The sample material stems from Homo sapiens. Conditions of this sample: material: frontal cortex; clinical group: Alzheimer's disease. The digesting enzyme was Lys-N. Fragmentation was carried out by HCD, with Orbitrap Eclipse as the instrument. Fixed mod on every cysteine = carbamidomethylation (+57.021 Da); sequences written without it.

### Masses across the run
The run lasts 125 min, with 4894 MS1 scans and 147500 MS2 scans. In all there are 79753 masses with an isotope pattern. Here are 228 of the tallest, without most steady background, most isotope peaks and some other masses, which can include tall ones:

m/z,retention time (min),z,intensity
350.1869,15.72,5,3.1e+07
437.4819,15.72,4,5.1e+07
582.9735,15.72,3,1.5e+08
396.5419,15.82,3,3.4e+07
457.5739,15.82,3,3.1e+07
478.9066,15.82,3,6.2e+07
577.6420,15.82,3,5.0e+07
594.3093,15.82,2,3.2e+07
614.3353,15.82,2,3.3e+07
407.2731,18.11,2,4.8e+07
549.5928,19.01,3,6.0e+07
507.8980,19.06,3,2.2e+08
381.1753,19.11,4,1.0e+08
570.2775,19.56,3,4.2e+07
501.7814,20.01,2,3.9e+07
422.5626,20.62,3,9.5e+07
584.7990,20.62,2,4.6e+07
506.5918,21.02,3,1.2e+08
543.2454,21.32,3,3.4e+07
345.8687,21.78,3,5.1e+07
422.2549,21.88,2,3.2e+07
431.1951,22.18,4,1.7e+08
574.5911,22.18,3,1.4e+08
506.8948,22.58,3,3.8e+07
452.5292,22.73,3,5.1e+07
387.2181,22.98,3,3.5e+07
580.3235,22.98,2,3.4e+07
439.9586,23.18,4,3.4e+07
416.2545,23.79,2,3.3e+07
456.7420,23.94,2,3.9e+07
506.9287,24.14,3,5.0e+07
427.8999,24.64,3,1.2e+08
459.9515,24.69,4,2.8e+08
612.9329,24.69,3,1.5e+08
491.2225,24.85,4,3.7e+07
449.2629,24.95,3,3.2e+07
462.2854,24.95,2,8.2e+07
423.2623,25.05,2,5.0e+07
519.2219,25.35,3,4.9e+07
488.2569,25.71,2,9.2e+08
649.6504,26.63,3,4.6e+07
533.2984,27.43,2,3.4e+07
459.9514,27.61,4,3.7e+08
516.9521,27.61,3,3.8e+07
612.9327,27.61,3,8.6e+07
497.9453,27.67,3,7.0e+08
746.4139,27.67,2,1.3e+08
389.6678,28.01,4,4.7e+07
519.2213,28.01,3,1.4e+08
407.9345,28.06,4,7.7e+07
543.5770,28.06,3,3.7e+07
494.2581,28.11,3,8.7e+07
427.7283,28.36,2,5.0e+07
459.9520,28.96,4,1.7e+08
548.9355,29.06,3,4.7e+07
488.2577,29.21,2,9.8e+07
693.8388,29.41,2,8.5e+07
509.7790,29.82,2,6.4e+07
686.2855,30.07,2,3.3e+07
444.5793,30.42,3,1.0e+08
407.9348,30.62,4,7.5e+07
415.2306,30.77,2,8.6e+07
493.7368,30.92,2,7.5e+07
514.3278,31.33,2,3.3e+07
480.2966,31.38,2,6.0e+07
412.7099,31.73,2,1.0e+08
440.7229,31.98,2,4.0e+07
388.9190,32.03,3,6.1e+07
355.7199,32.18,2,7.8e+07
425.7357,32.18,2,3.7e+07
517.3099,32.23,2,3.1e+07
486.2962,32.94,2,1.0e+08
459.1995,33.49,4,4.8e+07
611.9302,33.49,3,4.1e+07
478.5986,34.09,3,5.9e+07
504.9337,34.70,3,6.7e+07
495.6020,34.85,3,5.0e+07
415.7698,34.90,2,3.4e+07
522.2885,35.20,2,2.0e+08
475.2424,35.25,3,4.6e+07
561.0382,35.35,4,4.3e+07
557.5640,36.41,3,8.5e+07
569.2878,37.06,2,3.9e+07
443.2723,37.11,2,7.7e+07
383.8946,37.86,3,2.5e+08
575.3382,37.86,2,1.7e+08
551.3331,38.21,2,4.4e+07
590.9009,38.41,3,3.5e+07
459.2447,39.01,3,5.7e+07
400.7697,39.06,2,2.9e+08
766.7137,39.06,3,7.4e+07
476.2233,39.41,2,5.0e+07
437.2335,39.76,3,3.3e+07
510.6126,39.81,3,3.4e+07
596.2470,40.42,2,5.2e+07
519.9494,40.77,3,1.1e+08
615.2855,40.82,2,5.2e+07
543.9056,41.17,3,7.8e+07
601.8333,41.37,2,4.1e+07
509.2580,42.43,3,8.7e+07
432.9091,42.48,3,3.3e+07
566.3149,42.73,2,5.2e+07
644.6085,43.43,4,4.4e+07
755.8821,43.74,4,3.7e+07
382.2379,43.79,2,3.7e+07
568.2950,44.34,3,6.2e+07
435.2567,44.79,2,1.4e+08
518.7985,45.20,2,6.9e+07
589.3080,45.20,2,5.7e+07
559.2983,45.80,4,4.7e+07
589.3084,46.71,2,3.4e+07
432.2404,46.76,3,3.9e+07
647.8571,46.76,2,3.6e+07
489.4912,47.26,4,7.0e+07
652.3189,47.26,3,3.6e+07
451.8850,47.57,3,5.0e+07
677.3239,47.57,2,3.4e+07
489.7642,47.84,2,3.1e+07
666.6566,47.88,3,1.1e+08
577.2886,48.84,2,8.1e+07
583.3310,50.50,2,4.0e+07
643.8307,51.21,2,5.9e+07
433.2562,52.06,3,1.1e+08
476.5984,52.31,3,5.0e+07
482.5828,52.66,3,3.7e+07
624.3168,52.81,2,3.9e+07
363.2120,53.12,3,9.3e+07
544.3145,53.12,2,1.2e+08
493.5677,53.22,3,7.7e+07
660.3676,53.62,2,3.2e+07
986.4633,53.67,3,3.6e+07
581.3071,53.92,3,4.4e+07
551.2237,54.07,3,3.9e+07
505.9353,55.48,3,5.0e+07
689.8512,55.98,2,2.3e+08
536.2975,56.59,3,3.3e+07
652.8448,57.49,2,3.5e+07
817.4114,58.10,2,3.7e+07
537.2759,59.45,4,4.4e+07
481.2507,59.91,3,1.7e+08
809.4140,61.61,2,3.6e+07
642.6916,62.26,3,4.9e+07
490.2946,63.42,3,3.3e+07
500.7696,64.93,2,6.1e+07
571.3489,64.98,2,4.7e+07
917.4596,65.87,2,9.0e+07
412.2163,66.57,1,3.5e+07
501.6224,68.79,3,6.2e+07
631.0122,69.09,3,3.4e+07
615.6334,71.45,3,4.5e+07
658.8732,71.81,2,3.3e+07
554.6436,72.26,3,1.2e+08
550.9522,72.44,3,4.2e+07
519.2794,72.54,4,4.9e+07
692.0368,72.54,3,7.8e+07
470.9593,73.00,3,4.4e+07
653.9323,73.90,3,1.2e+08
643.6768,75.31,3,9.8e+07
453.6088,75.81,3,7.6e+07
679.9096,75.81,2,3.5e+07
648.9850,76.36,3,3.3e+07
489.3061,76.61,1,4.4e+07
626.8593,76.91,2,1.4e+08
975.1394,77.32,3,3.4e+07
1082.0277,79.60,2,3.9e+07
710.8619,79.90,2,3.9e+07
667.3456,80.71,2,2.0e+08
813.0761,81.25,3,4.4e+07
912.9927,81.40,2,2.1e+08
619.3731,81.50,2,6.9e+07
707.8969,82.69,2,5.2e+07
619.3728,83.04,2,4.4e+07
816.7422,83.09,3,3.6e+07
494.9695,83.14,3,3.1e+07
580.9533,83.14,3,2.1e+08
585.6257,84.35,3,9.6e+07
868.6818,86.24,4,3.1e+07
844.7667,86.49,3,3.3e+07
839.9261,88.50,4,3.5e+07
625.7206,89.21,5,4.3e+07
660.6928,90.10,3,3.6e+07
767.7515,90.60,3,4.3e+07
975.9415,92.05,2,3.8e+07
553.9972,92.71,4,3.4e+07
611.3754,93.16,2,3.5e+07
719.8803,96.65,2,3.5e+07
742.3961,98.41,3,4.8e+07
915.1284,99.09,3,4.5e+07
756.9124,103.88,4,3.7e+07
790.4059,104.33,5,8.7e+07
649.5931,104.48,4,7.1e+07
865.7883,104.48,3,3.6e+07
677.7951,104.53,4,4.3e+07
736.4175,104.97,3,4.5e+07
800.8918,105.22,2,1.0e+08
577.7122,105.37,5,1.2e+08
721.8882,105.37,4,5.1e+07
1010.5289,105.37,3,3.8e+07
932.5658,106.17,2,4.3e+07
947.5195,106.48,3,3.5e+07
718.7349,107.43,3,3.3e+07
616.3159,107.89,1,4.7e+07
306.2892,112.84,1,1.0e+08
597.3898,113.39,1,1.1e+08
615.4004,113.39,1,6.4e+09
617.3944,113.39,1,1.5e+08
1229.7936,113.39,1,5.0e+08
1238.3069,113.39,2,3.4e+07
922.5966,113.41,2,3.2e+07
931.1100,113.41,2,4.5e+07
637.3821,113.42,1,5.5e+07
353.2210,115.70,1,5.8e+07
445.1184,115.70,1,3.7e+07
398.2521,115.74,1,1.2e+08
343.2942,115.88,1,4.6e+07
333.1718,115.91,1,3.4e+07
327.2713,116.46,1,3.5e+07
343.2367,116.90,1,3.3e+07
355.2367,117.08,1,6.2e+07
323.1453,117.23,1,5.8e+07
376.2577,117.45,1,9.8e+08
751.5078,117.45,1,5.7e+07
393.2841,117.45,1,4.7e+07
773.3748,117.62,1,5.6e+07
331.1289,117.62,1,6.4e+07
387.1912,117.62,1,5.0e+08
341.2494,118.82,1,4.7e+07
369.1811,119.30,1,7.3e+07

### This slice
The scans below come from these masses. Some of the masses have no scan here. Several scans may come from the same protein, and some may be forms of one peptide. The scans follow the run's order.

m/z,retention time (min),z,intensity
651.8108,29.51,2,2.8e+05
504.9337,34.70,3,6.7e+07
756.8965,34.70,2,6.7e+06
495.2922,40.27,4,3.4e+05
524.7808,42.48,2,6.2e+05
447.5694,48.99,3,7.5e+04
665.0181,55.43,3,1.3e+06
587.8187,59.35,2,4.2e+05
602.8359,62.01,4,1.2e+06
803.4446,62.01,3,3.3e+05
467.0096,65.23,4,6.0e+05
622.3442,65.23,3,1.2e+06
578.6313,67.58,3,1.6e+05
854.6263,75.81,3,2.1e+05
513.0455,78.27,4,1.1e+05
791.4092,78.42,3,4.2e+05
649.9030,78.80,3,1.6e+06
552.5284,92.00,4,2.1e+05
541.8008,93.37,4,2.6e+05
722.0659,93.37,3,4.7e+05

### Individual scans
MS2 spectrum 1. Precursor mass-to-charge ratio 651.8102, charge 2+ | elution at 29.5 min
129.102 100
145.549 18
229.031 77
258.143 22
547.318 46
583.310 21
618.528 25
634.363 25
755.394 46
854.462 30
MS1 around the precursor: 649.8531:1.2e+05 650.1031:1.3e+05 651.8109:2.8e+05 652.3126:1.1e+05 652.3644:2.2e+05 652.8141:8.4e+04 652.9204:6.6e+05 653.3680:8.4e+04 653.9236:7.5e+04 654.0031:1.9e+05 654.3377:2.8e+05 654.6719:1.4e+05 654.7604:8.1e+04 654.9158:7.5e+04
Leading candidate: KEPVETAVDNNS
Confidence in the match: fairly high, 90%
From: Anamorsin (CIAPIN1, Q6FI81)
Matched peaks:
258.143: b2
583.310: b5
755.394: b7
854.462: b8

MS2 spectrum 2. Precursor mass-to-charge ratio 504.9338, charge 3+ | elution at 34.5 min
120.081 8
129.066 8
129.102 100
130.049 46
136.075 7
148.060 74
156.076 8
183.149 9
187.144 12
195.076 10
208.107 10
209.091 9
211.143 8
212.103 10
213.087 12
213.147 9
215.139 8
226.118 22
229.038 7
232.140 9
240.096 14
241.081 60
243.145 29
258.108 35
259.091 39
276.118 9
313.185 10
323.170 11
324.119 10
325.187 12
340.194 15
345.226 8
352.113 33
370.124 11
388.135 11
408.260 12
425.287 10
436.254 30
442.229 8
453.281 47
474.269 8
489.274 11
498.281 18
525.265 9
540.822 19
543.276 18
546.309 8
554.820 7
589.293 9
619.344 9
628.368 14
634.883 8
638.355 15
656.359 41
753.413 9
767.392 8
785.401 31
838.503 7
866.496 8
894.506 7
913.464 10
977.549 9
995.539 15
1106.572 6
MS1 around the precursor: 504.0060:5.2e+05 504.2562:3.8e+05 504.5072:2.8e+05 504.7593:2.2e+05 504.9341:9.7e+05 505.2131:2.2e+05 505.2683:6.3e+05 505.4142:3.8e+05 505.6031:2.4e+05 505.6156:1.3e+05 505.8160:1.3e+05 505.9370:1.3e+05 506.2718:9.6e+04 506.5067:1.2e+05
Leading candidate: KNPLPSKETIEQE
Confidence in the match: high, 99%
From: Thymosin beta-4 (TMSB4X, P62328)
Matched peaks:
148.060: y1
276.118: y2
243.145: b2
340.194: b3
453.281: b4
894.506: b8
995.539: b9
498.281: b9(2+)
554.820: b10(2+)
619.344: b11(2+)
130.049: y1-H2O
258.108: y2-H2O
259.091: y2-NH3
388.135: y3-NH3
226.118: b2-NH3
323.170: b3-NH3
436.254: b4-NH3
977.549: b9-H2O
489.274: b9-H2O(2+)
546.309: b10-NH3(2+)
425.287: a4
183.149: PL-CO internal
187.144: TI-CO internal
211.143: PL internal
212.103: NP internal
215.139: TI internal
313.185: PSK internal
325.187: NPL internal
442.229: PSKE internal
543.276: PSKET internal
656.359: PSKETI internal

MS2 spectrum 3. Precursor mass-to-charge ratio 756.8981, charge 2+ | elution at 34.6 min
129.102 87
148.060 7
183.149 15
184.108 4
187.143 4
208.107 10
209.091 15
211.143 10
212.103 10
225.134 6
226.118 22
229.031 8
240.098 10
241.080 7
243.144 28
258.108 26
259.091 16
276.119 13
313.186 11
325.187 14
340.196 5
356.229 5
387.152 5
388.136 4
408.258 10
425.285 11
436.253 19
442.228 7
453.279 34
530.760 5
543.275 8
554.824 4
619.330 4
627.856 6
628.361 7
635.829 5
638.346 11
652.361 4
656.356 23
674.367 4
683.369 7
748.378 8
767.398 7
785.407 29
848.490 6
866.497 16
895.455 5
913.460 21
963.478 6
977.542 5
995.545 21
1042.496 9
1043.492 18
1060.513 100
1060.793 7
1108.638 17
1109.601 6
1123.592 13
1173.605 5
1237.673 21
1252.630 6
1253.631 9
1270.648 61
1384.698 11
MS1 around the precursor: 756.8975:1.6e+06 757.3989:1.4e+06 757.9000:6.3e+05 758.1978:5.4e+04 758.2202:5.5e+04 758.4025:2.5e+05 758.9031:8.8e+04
Same neutral mass as scan 2, in a different charge state and at about the same time. Recurring here: that scan's b2, b3, b4, b9, b10(2+), y1 and y2.
Leading candidate: KNPLPSKETIEQE
Confidence in the match: high, 98%
From: Thymosin beta-4 (TMSB4X, P62328)
Matched peaks:
148.060: y1
276.119: y2
963.478: y8
1060.513: y9
530.760: y9(2+)
1173.605: y10
1270.648: y11
635.829: y11(2+)
1384.698: y12
243.144: b2
340.196: b3
453.279: b4
995.545: b9
1108.638: b10
554.824: b10(2+)
1237.673: b11
683.369: b12(2+)
258.108: y2-H2O
259.091: y2-NH3
387.152: y3-H2O
388.136: y3-NH3
1042.496: y9-H2O
1043.492: y9-NH3
1252.630: y11-H2O
1253.631: y11-NH3
225.134: b2-H2O
226.118: b2-NH3
436.253: b4-NH3
977.542: b9-H2O
674.367: b12-H2O(2+)
425.285: a4
748.378: p-NH3(2+)
183.149: PL-CO internal
184.108: NP-CO internal
211.143: PL internal
212.103: NP internal
313.186: PSK internal
325.187: NPL internal
442.228: PSKE internal
543.275: PSKET internal
652.361: PLPSKE internal
656.356: PSKETI internal

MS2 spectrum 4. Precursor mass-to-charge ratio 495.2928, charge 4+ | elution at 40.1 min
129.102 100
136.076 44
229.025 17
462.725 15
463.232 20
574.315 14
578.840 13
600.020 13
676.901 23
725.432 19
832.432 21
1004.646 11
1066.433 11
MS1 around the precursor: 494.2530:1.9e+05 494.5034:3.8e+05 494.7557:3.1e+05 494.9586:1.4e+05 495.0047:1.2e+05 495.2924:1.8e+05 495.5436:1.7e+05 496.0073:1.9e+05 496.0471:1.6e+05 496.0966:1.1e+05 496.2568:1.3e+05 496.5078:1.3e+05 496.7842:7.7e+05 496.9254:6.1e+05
Leading candidate: KGETLPPVGVNRNRIKVT
Confidence in the match: low, 60%
From: Acyl-coenzyme A thioesterase 1 (ACOT1, Q86TX2) (or a close relative), if the peptide is right
Matched peaks:
578.840: y10(2+)
676.901: y12(2+)
725.432: y13(2+)

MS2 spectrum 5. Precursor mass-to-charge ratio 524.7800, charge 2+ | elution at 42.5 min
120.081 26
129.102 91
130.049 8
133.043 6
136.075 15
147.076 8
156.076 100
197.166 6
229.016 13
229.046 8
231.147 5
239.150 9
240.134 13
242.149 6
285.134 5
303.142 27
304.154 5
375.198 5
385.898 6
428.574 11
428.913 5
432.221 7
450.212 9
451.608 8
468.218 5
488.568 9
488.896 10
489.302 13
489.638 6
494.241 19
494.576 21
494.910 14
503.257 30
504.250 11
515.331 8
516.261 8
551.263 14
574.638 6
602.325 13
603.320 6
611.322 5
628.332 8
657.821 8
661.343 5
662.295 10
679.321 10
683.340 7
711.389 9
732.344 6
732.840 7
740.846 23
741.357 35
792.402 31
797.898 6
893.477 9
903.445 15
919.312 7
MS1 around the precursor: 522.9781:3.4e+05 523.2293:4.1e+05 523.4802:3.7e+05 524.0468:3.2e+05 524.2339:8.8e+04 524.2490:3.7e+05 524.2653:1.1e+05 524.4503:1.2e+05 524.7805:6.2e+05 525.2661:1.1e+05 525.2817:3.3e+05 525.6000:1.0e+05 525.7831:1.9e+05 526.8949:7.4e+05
Leading candidate: KQLQTFFH
Confidence in the match: high, 99%
From: Acyl-coenzyme A thioesterase 1 (ACOT1, Q86TX2) (or a close relative)
Matched peaks:
156.076: y1
303.142: y2
450.212: y3
551.263: y4
679.321: y5
792.402: y6
893.477: b7
285.134: y2-H2O
662.295: y5-NH3
903.445: y7-NH3
239.150: b2-H2O
240.134: b2-NH3
516.261: p-NH3(2+)
120.081: Imm-F

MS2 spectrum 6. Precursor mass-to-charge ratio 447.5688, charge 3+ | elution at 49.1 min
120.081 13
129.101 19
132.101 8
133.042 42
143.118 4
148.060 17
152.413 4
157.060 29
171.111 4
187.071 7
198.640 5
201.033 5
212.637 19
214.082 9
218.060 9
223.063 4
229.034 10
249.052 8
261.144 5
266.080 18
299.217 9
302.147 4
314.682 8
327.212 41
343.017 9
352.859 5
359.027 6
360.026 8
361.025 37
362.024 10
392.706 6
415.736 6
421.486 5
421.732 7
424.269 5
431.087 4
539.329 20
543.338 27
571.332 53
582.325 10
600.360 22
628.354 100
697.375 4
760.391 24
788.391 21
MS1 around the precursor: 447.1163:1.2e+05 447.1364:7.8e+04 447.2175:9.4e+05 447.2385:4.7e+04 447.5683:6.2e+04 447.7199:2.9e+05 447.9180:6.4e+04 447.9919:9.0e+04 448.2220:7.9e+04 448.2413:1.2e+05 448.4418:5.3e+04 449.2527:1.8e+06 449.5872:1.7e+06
Leading candidate: not identified

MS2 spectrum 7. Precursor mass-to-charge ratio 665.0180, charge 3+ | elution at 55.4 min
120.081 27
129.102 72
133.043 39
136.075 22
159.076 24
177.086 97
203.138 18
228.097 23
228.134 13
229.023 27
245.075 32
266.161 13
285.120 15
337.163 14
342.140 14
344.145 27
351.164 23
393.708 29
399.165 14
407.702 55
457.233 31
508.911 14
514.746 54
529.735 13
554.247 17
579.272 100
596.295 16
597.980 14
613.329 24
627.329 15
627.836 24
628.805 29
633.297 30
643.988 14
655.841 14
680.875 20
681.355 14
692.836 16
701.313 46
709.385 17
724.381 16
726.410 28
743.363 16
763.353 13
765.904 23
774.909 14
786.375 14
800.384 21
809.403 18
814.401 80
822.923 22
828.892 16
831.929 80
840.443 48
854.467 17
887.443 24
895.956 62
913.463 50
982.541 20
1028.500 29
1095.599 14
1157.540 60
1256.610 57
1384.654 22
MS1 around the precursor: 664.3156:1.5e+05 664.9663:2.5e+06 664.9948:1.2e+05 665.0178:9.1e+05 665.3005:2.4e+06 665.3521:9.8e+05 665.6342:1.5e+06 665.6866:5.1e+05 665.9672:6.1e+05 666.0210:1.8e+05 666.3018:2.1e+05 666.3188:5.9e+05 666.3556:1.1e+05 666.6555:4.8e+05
Leading candidate: KLQENLQQLQHSTNQLA
Confidence in the match: high, 99%
From: Syntaxin-12 (STX12, Q86Y82)
Matched peaks:
203.138: y2
613.329: b5
726.410: b6
854.467: b7
1095.599: b9
680.875: b11(2+)
724.381: b12(2+)
774.909: b13(2+)
831.929: b14(2+)
895.956: b15(2+)
596.295: b5-NH3
709.385: b6-NH3
765.904: b13-H2O(2+)
822.923: b14-H2O(2+)
887.443: b15-NH3(2+)
Likely interfering peptide: KHGCAFLVDEVQTGGGCTG, 3+, precursor 664.97. Ions: y2 177.086, b2 266.161, b5 554.247, b6 701.313, b7 814.401, b8 913.463, b10 1157.540, b11 1256.610, b12 1384.654

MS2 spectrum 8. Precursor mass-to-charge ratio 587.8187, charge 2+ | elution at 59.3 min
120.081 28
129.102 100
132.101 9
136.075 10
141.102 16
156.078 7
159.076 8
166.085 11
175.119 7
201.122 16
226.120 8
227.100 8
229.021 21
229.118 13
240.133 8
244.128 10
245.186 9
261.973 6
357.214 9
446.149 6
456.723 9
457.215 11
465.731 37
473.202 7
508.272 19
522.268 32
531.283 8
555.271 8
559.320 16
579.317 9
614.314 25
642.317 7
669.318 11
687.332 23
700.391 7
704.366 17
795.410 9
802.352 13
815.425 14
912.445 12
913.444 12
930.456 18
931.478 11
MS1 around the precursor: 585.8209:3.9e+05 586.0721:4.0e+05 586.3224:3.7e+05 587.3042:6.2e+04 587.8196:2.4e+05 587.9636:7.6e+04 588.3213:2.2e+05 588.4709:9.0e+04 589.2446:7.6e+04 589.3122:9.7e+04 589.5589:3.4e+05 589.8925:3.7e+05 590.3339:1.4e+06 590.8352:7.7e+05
Leading candidate: KDNDTLKDLL
Confidence in the match: high, 99%
From: Golgi reassembly-stacking protein 2 (GORASP2, Q9H8Y8)
Matched peaks:
132.101: y1
245.186: y2
244.128: b2
473.202: b4
687.332: b6
815.425: b7
930.456: b8
465.731: b8(2+)
522.268: b9(2+)
226.120: b2-H2O
227.100: b2-NH3
669.318: b6-H2O
912.445: b8-H2O
456.723: b8-H2O(2+)
457.215: b8-NH3(2+)
357.214: LKD internal
446.149: DNDT internal
913.444: b8-H2O isotope

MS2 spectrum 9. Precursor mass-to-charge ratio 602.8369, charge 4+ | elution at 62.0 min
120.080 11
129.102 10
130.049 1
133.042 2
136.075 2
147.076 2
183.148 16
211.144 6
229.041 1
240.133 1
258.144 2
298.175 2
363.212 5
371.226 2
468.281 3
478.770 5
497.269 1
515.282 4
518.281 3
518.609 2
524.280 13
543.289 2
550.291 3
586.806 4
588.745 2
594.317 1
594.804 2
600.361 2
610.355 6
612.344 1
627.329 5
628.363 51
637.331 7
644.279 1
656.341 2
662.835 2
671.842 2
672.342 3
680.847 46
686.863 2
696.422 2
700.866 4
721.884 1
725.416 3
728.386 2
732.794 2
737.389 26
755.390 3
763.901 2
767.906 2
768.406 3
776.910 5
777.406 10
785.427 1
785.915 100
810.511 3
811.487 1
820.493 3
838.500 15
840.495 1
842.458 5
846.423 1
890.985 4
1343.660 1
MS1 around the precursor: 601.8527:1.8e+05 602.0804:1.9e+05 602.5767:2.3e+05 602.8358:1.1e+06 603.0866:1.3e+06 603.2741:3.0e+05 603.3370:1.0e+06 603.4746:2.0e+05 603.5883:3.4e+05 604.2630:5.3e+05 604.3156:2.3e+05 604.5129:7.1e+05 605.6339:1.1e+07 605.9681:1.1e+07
Leading candidate: KELGSLPLPLSTSEQRQQRLQ
Confidence in the match: high, 99%
From: Syntaxin-12 (STX12, Q86Y82)
Matched peaks:
147.076: y1
478.770: y7(2+)
543.289: y8(2+)
586.806: y9(2+)
637.331: y10(2+)
680.847: y11(2+)
737.389: y12(2+)
785.915: y13(2+)
524.280: y13(3+)
842.458: y14(2+)
890.985: y15(2+)
258.144: b2
371.226: b3
515.282: b5
628.363: b6
725.416: b7
363.212: b7(2+)
838.500: b8
468.281: b9(2+)
130.049: y1-NH3
1343.660: y11-NH3
671.842: y11-H2O(2+)
728.386: y12-H2O(2+)
776.910: y13-H2O(2+)
777.406: y13-NH3(2+)
240.133: b2-H2O
497.269: b5-H2O
610.355: b6-H2O
820.493: b8-H2O
810.511: a8
183.148: LP-CO internal
211.144: LP internal
298.175: SLP internal

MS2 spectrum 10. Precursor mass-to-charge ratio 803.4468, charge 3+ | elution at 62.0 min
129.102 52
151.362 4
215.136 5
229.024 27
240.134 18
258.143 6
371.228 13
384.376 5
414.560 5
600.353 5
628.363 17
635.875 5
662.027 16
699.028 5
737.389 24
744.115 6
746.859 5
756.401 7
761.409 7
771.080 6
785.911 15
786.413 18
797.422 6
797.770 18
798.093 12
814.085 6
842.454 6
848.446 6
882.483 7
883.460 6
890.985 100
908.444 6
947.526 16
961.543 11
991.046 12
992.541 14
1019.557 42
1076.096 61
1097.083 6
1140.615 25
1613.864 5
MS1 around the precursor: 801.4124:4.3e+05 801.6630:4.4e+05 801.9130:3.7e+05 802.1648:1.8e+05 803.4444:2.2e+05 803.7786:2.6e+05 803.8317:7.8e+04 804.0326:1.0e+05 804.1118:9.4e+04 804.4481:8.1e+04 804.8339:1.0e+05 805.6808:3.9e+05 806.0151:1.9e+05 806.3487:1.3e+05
Same neutral mass as scan 9, in a different charge state and at about the same time. Shared peaks include that scan's b2, b3, b6, y12(2+), y13(2+), y14(2+) and y15(2+).
Leading candidate: KELGSLPLPLSTSEQRQQRLQ
Confidence in the match: fairly high, 90%
From: Syntaxin-12 (STX12, Q86Y82)
Matched peaks:
737.389: y12(2+)
785.911: y13(2+)
842.454: y14(2+)
890.985: y15(2+)
947.526: y16(2+)
991.046: y17(2+)
1019.557: y18(2+)
1076.096: y19(2+)
1140.615: y20(2+)
258.143: b2
371.228: b3
628.363: b6
882.483: y15-NH3(2+)
240.134: b2-H2O
797.770: p-NH3(3+)
786.413: y13(2+) isotope

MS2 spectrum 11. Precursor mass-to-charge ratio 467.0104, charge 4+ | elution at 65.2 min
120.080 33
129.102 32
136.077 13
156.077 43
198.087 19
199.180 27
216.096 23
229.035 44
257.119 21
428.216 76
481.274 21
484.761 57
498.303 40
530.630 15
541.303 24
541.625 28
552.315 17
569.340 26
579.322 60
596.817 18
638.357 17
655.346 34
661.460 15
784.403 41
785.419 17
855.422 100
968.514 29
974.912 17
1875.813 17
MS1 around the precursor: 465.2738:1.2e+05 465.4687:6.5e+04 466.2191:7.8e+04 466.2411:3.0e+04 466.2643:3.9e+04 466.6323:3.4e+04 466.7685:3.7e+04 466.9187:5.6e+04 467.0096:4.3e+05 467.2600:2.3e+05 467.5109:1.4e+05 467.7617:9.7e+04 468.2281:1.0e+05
Leading candidate: KALQGASQIIAEIRETH
Confidence in the match: high, 99%
From: Dynamin-1-like protein (DNM1L, O00429)
Matched peaks:
156.077: y1
257.119: y2
655.346: y5
784.403: y6
855.422: y7
428.216: y7(2+)
968.514: y8
484.761: y8(2+)
541.303: y9(2+)
498.303: b5
569.340: b6
596.817: y10-NH3(2+)
481.274: b5-NH3
552.315: b6-NH3
638.357: b7-H2O
198.087: SQ-H2O internal
216.096: SQ internal

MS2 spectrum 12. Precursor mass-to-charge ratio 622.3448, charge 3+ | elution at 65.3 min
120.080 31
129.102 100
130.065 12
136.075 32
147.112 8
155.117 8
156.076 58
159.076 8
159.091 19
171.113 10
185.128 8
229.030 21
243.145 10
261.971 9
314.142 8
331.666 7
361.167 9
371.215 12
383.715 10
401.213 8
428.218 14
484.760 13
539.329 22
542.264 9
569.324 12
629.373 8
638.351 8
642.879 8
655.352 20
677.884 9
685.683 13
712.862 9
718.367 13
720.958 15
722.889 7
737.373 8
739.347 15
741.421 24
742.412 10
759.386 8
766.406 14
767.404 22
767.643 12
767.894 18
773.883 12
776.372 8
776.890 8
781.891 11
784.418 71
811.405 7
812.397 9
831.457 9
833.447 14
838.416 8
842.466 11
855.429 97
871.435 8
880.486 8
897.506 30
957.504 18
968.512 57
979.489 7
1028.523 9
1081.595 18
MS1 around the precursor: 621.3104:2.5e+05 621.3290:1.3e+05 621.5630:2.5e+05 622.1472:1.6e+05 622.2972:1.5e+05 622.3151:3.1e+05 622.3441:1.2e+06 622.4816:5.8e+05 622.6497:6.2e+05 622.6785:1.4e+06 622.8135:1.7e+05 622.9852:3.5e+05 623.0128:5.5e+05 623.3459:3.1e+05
Same neutral mass as scan 11, in a different charge state and at about the same time. Recurring here: scan 11's y1, y5, y7, y7(2+), y8 and y8(2+).
Leading candidate: KALQGASQIIAEIRETH
Confidence in the match: fairly high, 90%
From: Dynamin-1-like protein (DNM1L, O00429)
Matched peaks:
156.076: y1
542.264: y4
655.352: y5
855.429: y7
428.218: y7(2+)
968.512: y8
484.760: y8(2+)
1081.595: y9
833.447: y15(2+)
897.506: b9
767.894: y14-H2O(2+)
767.404: b8-NH3
383.715: b8-H2O(2+)
880.486: b9-NH3
159.076: AS internal
185.128: AL internal

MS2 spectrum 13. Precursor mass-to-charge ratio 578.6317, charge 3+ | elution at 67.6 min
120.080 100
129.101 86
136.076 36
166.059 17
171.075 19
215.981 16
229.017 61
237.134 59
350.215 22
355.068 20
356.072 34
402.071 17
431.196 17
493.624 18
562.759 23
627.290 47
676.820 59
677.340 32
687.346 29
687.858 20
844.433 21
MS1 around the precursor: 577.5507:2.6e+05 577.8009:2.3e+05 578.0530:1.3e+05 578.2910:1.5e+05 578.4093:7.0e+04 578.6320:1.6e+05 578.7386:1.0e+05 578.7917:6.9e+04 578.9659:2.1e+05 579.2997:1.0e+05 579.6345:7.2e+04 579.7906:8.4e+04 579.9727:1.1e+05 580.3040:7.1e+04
Leading candidate: unidentified

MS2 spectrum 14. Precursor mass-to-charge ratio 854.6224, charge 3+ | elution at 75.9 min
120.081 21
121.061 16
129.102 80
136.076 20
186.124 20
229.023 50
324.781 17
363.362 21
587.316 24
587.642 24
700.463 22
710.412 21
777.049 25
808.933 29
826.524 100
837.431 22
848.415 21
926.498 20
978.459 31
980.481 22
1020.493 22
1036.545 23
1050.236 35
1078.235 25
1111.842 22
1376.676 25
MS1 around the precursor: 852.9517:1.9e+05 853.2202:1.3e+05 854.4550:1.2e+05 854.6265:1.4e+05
Leading candidate: not identified

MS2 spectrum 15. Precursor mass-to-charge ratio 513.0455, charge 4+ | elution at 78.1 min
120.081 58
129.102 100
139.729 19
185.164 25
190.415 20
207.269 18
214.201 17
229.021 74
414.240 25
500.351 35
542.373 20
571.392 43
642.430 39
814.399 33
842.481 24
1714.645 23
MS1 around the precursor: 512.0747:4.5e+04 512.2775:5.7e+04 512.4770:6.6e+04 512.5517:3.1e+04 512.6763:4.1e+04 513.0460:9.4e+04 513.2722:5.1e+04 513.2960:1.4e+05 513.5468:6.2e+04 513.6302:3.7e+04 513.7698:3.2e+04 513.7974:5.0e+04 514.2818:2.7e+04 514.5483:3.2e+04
Leading candidate: KADVIKAAHLCAEAALRLV
Confidence in the match: low, 60%
From: Proliferation-associated protein 2G4 (PA2G4, Q9UQ80), if the peptide is right
Matched peaks:
500.351: y4
571.392: y5
642.430: y6
414.240: b4

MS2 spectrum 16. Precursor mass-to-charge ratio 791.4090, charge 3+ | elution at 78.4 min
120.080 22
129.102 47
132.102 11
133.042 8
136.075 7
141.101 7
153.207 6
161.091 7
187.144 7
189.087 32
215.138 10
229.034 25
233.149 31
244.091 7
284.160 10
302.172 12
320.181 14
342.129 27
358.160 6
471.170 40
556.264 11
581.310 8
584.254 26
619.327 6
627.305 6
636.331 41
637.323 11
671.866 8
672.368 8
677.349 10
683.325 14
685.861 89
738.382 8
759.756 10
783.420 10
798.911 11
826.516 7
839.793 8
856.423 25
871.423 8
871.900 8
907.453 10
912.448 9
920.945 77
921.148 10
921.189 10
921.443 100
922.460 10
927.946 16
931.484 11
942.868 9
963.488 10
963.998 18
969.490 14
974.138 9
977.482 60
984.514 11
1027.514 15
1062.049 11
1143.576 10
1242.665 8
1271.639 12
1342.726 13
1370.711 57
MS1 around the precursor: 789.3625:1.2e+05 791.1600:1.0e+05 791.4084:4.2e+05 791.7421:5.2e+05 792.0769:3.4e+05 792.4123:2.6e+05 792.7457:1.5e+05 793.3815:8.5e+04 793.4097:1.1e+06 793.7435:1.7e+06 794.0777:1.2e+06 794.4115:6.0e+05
Leading candidate: KALQGRECSLQVPEDELVSTL
Confidence in the match: high, 99%
From: Ubiquitin-like protein 4A (UBL4A, P11441)
Matched peaks:
132.102: y1
233.149: y2
320.181: y3
1342.726: y12
1143.576: b10
1271.639: b11
636.331: b11(2+)
1370.711: b12
685.861: b12(2+)
798.911: b14(2+)
856.423: b15(2+)
920.945: b16(2+)
977.482: b17(2+)
215.138: y2-H2O
302.172: y3-H2O
677.349: b12-NH3(2+)
161.091: ST-CO internal
189.087: ST internal
342.129: PED internal
358.160: DEL internal
471.170: PEDE internal
584.254: PEDEL internal
683.325: PEDELV internal
133.042: Imm-C(cam)
921.443: b16(2+) isotope

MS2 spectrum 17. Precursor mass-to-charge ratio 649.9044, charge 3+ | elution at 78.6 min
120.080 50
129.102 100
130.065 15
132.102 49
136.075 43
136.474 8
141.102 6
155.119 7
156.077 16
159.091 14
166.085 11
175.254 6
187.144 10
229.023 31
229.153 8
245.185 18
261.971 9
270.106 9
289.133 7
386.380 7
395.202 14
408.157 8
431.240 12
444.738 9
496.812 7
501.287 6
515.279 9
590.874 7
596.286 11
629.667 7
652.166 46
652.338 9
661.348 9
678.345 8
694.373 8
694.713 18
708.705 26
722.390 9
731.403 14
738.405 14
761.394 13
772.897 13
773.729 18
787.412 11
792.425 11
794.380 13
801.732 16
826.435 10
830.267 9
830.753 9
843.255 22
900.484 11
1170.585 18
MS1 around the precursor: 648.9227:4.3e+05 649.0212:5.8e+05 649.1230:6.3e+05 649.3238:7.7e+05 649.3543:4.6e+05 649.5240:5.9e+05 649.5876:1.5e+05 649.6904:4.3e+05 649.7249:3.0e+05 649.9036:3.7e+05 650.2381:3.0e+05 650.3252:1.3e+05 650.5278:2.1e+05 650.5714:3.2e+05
Leading candidate: unidentified

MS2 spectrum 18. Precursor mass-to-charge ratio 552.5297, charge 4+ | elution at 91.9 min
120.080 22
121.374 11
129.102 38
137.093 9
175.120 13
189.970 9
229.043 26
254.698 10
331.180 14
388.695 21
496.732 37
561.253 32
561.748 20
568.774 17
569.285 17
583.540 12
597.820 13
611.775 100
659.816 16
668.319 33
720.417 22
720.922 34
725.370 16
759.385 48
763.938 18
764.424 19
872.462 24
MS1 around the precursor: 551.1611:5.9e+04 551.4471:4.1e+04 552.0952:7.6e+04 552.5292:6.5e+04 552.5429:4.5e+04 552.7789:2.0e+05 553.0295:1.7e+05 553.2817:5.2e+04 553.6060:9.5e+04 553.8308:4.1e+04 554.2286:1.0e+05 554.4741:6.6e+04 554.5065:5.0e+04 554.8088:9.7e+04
Leading candidate: KSSLLDDLLTESEDMAQRR
Confidence in the match: fairly high, 90%
From: Dynamin-1-like protein (DNM1L, O00429)
Matched peaks:
175.120: y1
331.180: y5(2+)
388.695: y6(2+)
496.732: y8(2+)
561.253: y9(2+)
611.775: y10(2+)
668.319: y11(2+)
759.385: b7
872.462: b8

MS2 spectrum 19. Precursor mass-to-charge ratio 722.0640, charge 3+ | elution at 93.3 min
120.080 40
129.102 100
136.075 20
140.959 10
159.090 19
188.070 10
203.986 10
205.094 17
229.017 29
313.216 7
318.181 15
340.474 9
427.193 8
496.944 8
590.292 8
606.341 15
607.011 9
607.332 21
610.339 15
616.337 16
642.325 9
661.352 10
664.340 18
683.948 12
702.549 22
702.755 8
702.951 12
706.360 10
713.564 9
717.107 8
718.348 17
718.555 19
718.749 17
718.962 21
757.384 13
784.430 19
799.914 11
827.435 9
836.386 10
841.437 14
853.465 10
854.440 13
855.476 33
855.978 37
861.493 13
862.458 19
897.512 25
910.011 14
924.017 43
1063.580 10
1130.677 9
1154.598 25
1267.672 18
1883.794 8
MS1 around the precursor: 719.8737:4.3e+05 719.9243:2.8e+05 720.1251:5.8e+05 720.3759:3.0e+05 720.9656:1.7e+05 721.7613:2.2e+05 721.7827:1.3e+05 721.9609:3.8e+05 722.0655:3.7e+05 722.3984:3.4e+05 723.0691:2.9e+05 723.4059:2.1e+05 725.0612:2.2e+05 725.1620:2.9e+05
Relative to scan 12, the neutral mass is about 299.16 Da heavier. Recurring here: scan 12's b9. Shifted by that mass: scan 12's y4 to 841.437 (y6 here), y7 to 1154.598 (y9 here), y8 to 1267.672 (y10 here).
Leading candidate: KALQGASQIIAEIRETHLW
Confidence in the match: fairly high, 90%
From: Dynamin-1-like protein (DNM1L, O00429)
Matched peaks:
205.094: y1
318.181: y2
841.437: y6
1154.598: y9
1267.672: y10
862.458: y15(2+)
784.430: b8
897.512: b9
855.476: b16(2+)
924.017: b17(2+)
853.465: y15-H2O(2+)
159.090: Imm-W
855.978: b16(2+) isotope

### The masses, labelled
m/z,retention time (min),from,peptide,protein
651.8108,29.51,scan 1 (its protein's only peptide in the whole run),KEPVETAVDNNS,CIAPIN1 (rests on one peptide)
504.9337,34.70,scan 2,KNPLPSKETIEQE,TMSB4X
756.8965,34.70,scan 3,KNPLPSKETIEQE,TMSB4X
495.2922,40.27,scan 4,KGETLPPVGVNRNRIKVT (uncertain),"ACOT1 (or a close relative), if the peptide is right"
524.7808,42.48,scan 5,KQLQTFFH,ACOT1 (or a close relative)
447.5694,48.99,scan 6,unknown,-
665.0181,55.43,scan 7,KLQENLQQLQHSTNQLA,STX12
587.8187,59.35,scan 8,KDNDTLKDLL,GORASP2
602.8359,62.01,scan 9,KELGSLPLPLSTSEQRQQRLQ,STX12
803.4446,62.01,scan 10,KELGSLPLPLSTSEQRQQRLQ,STX12
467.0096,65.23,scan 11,KALQGASQIIAEIRETH,DNM1L
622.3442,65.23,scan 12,KALQGASQIIAEIRETH,DNM1L
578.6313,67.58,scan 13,unknown,-
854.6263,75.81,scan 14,unknown,-
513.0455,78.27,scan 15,KADVIKAAHLCAEAALRLV (uncertain),"PA2G4, if the peptide is right"
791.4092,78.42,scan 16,KALQGRECSLQVPEDELVSTL,UBL4A
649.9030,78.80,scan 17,unknown,-
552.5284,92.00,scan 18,KSSLLDDLLTESEDMAQRR,DNM1L
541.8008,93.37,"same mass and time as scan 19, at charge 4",KALQGASQIIAEIRETHLW,DNM1L
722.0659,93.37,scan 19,KALQGASQIIAEIRETHLW,DNM1L

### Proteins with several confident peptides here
- Scans 7, 9 and 10: 2 peptides of Syntaxin-12 (STX12, Q86Y82). These scans cover residues 58-74 and 82-102 of its 276 residues.
- Scans 11, 12, 18 and 19: 3 peptides of Dynamin-1-like protein (DNM1L, O00429). These scans cover residues 692-710 and 718-736 of its 736 residues.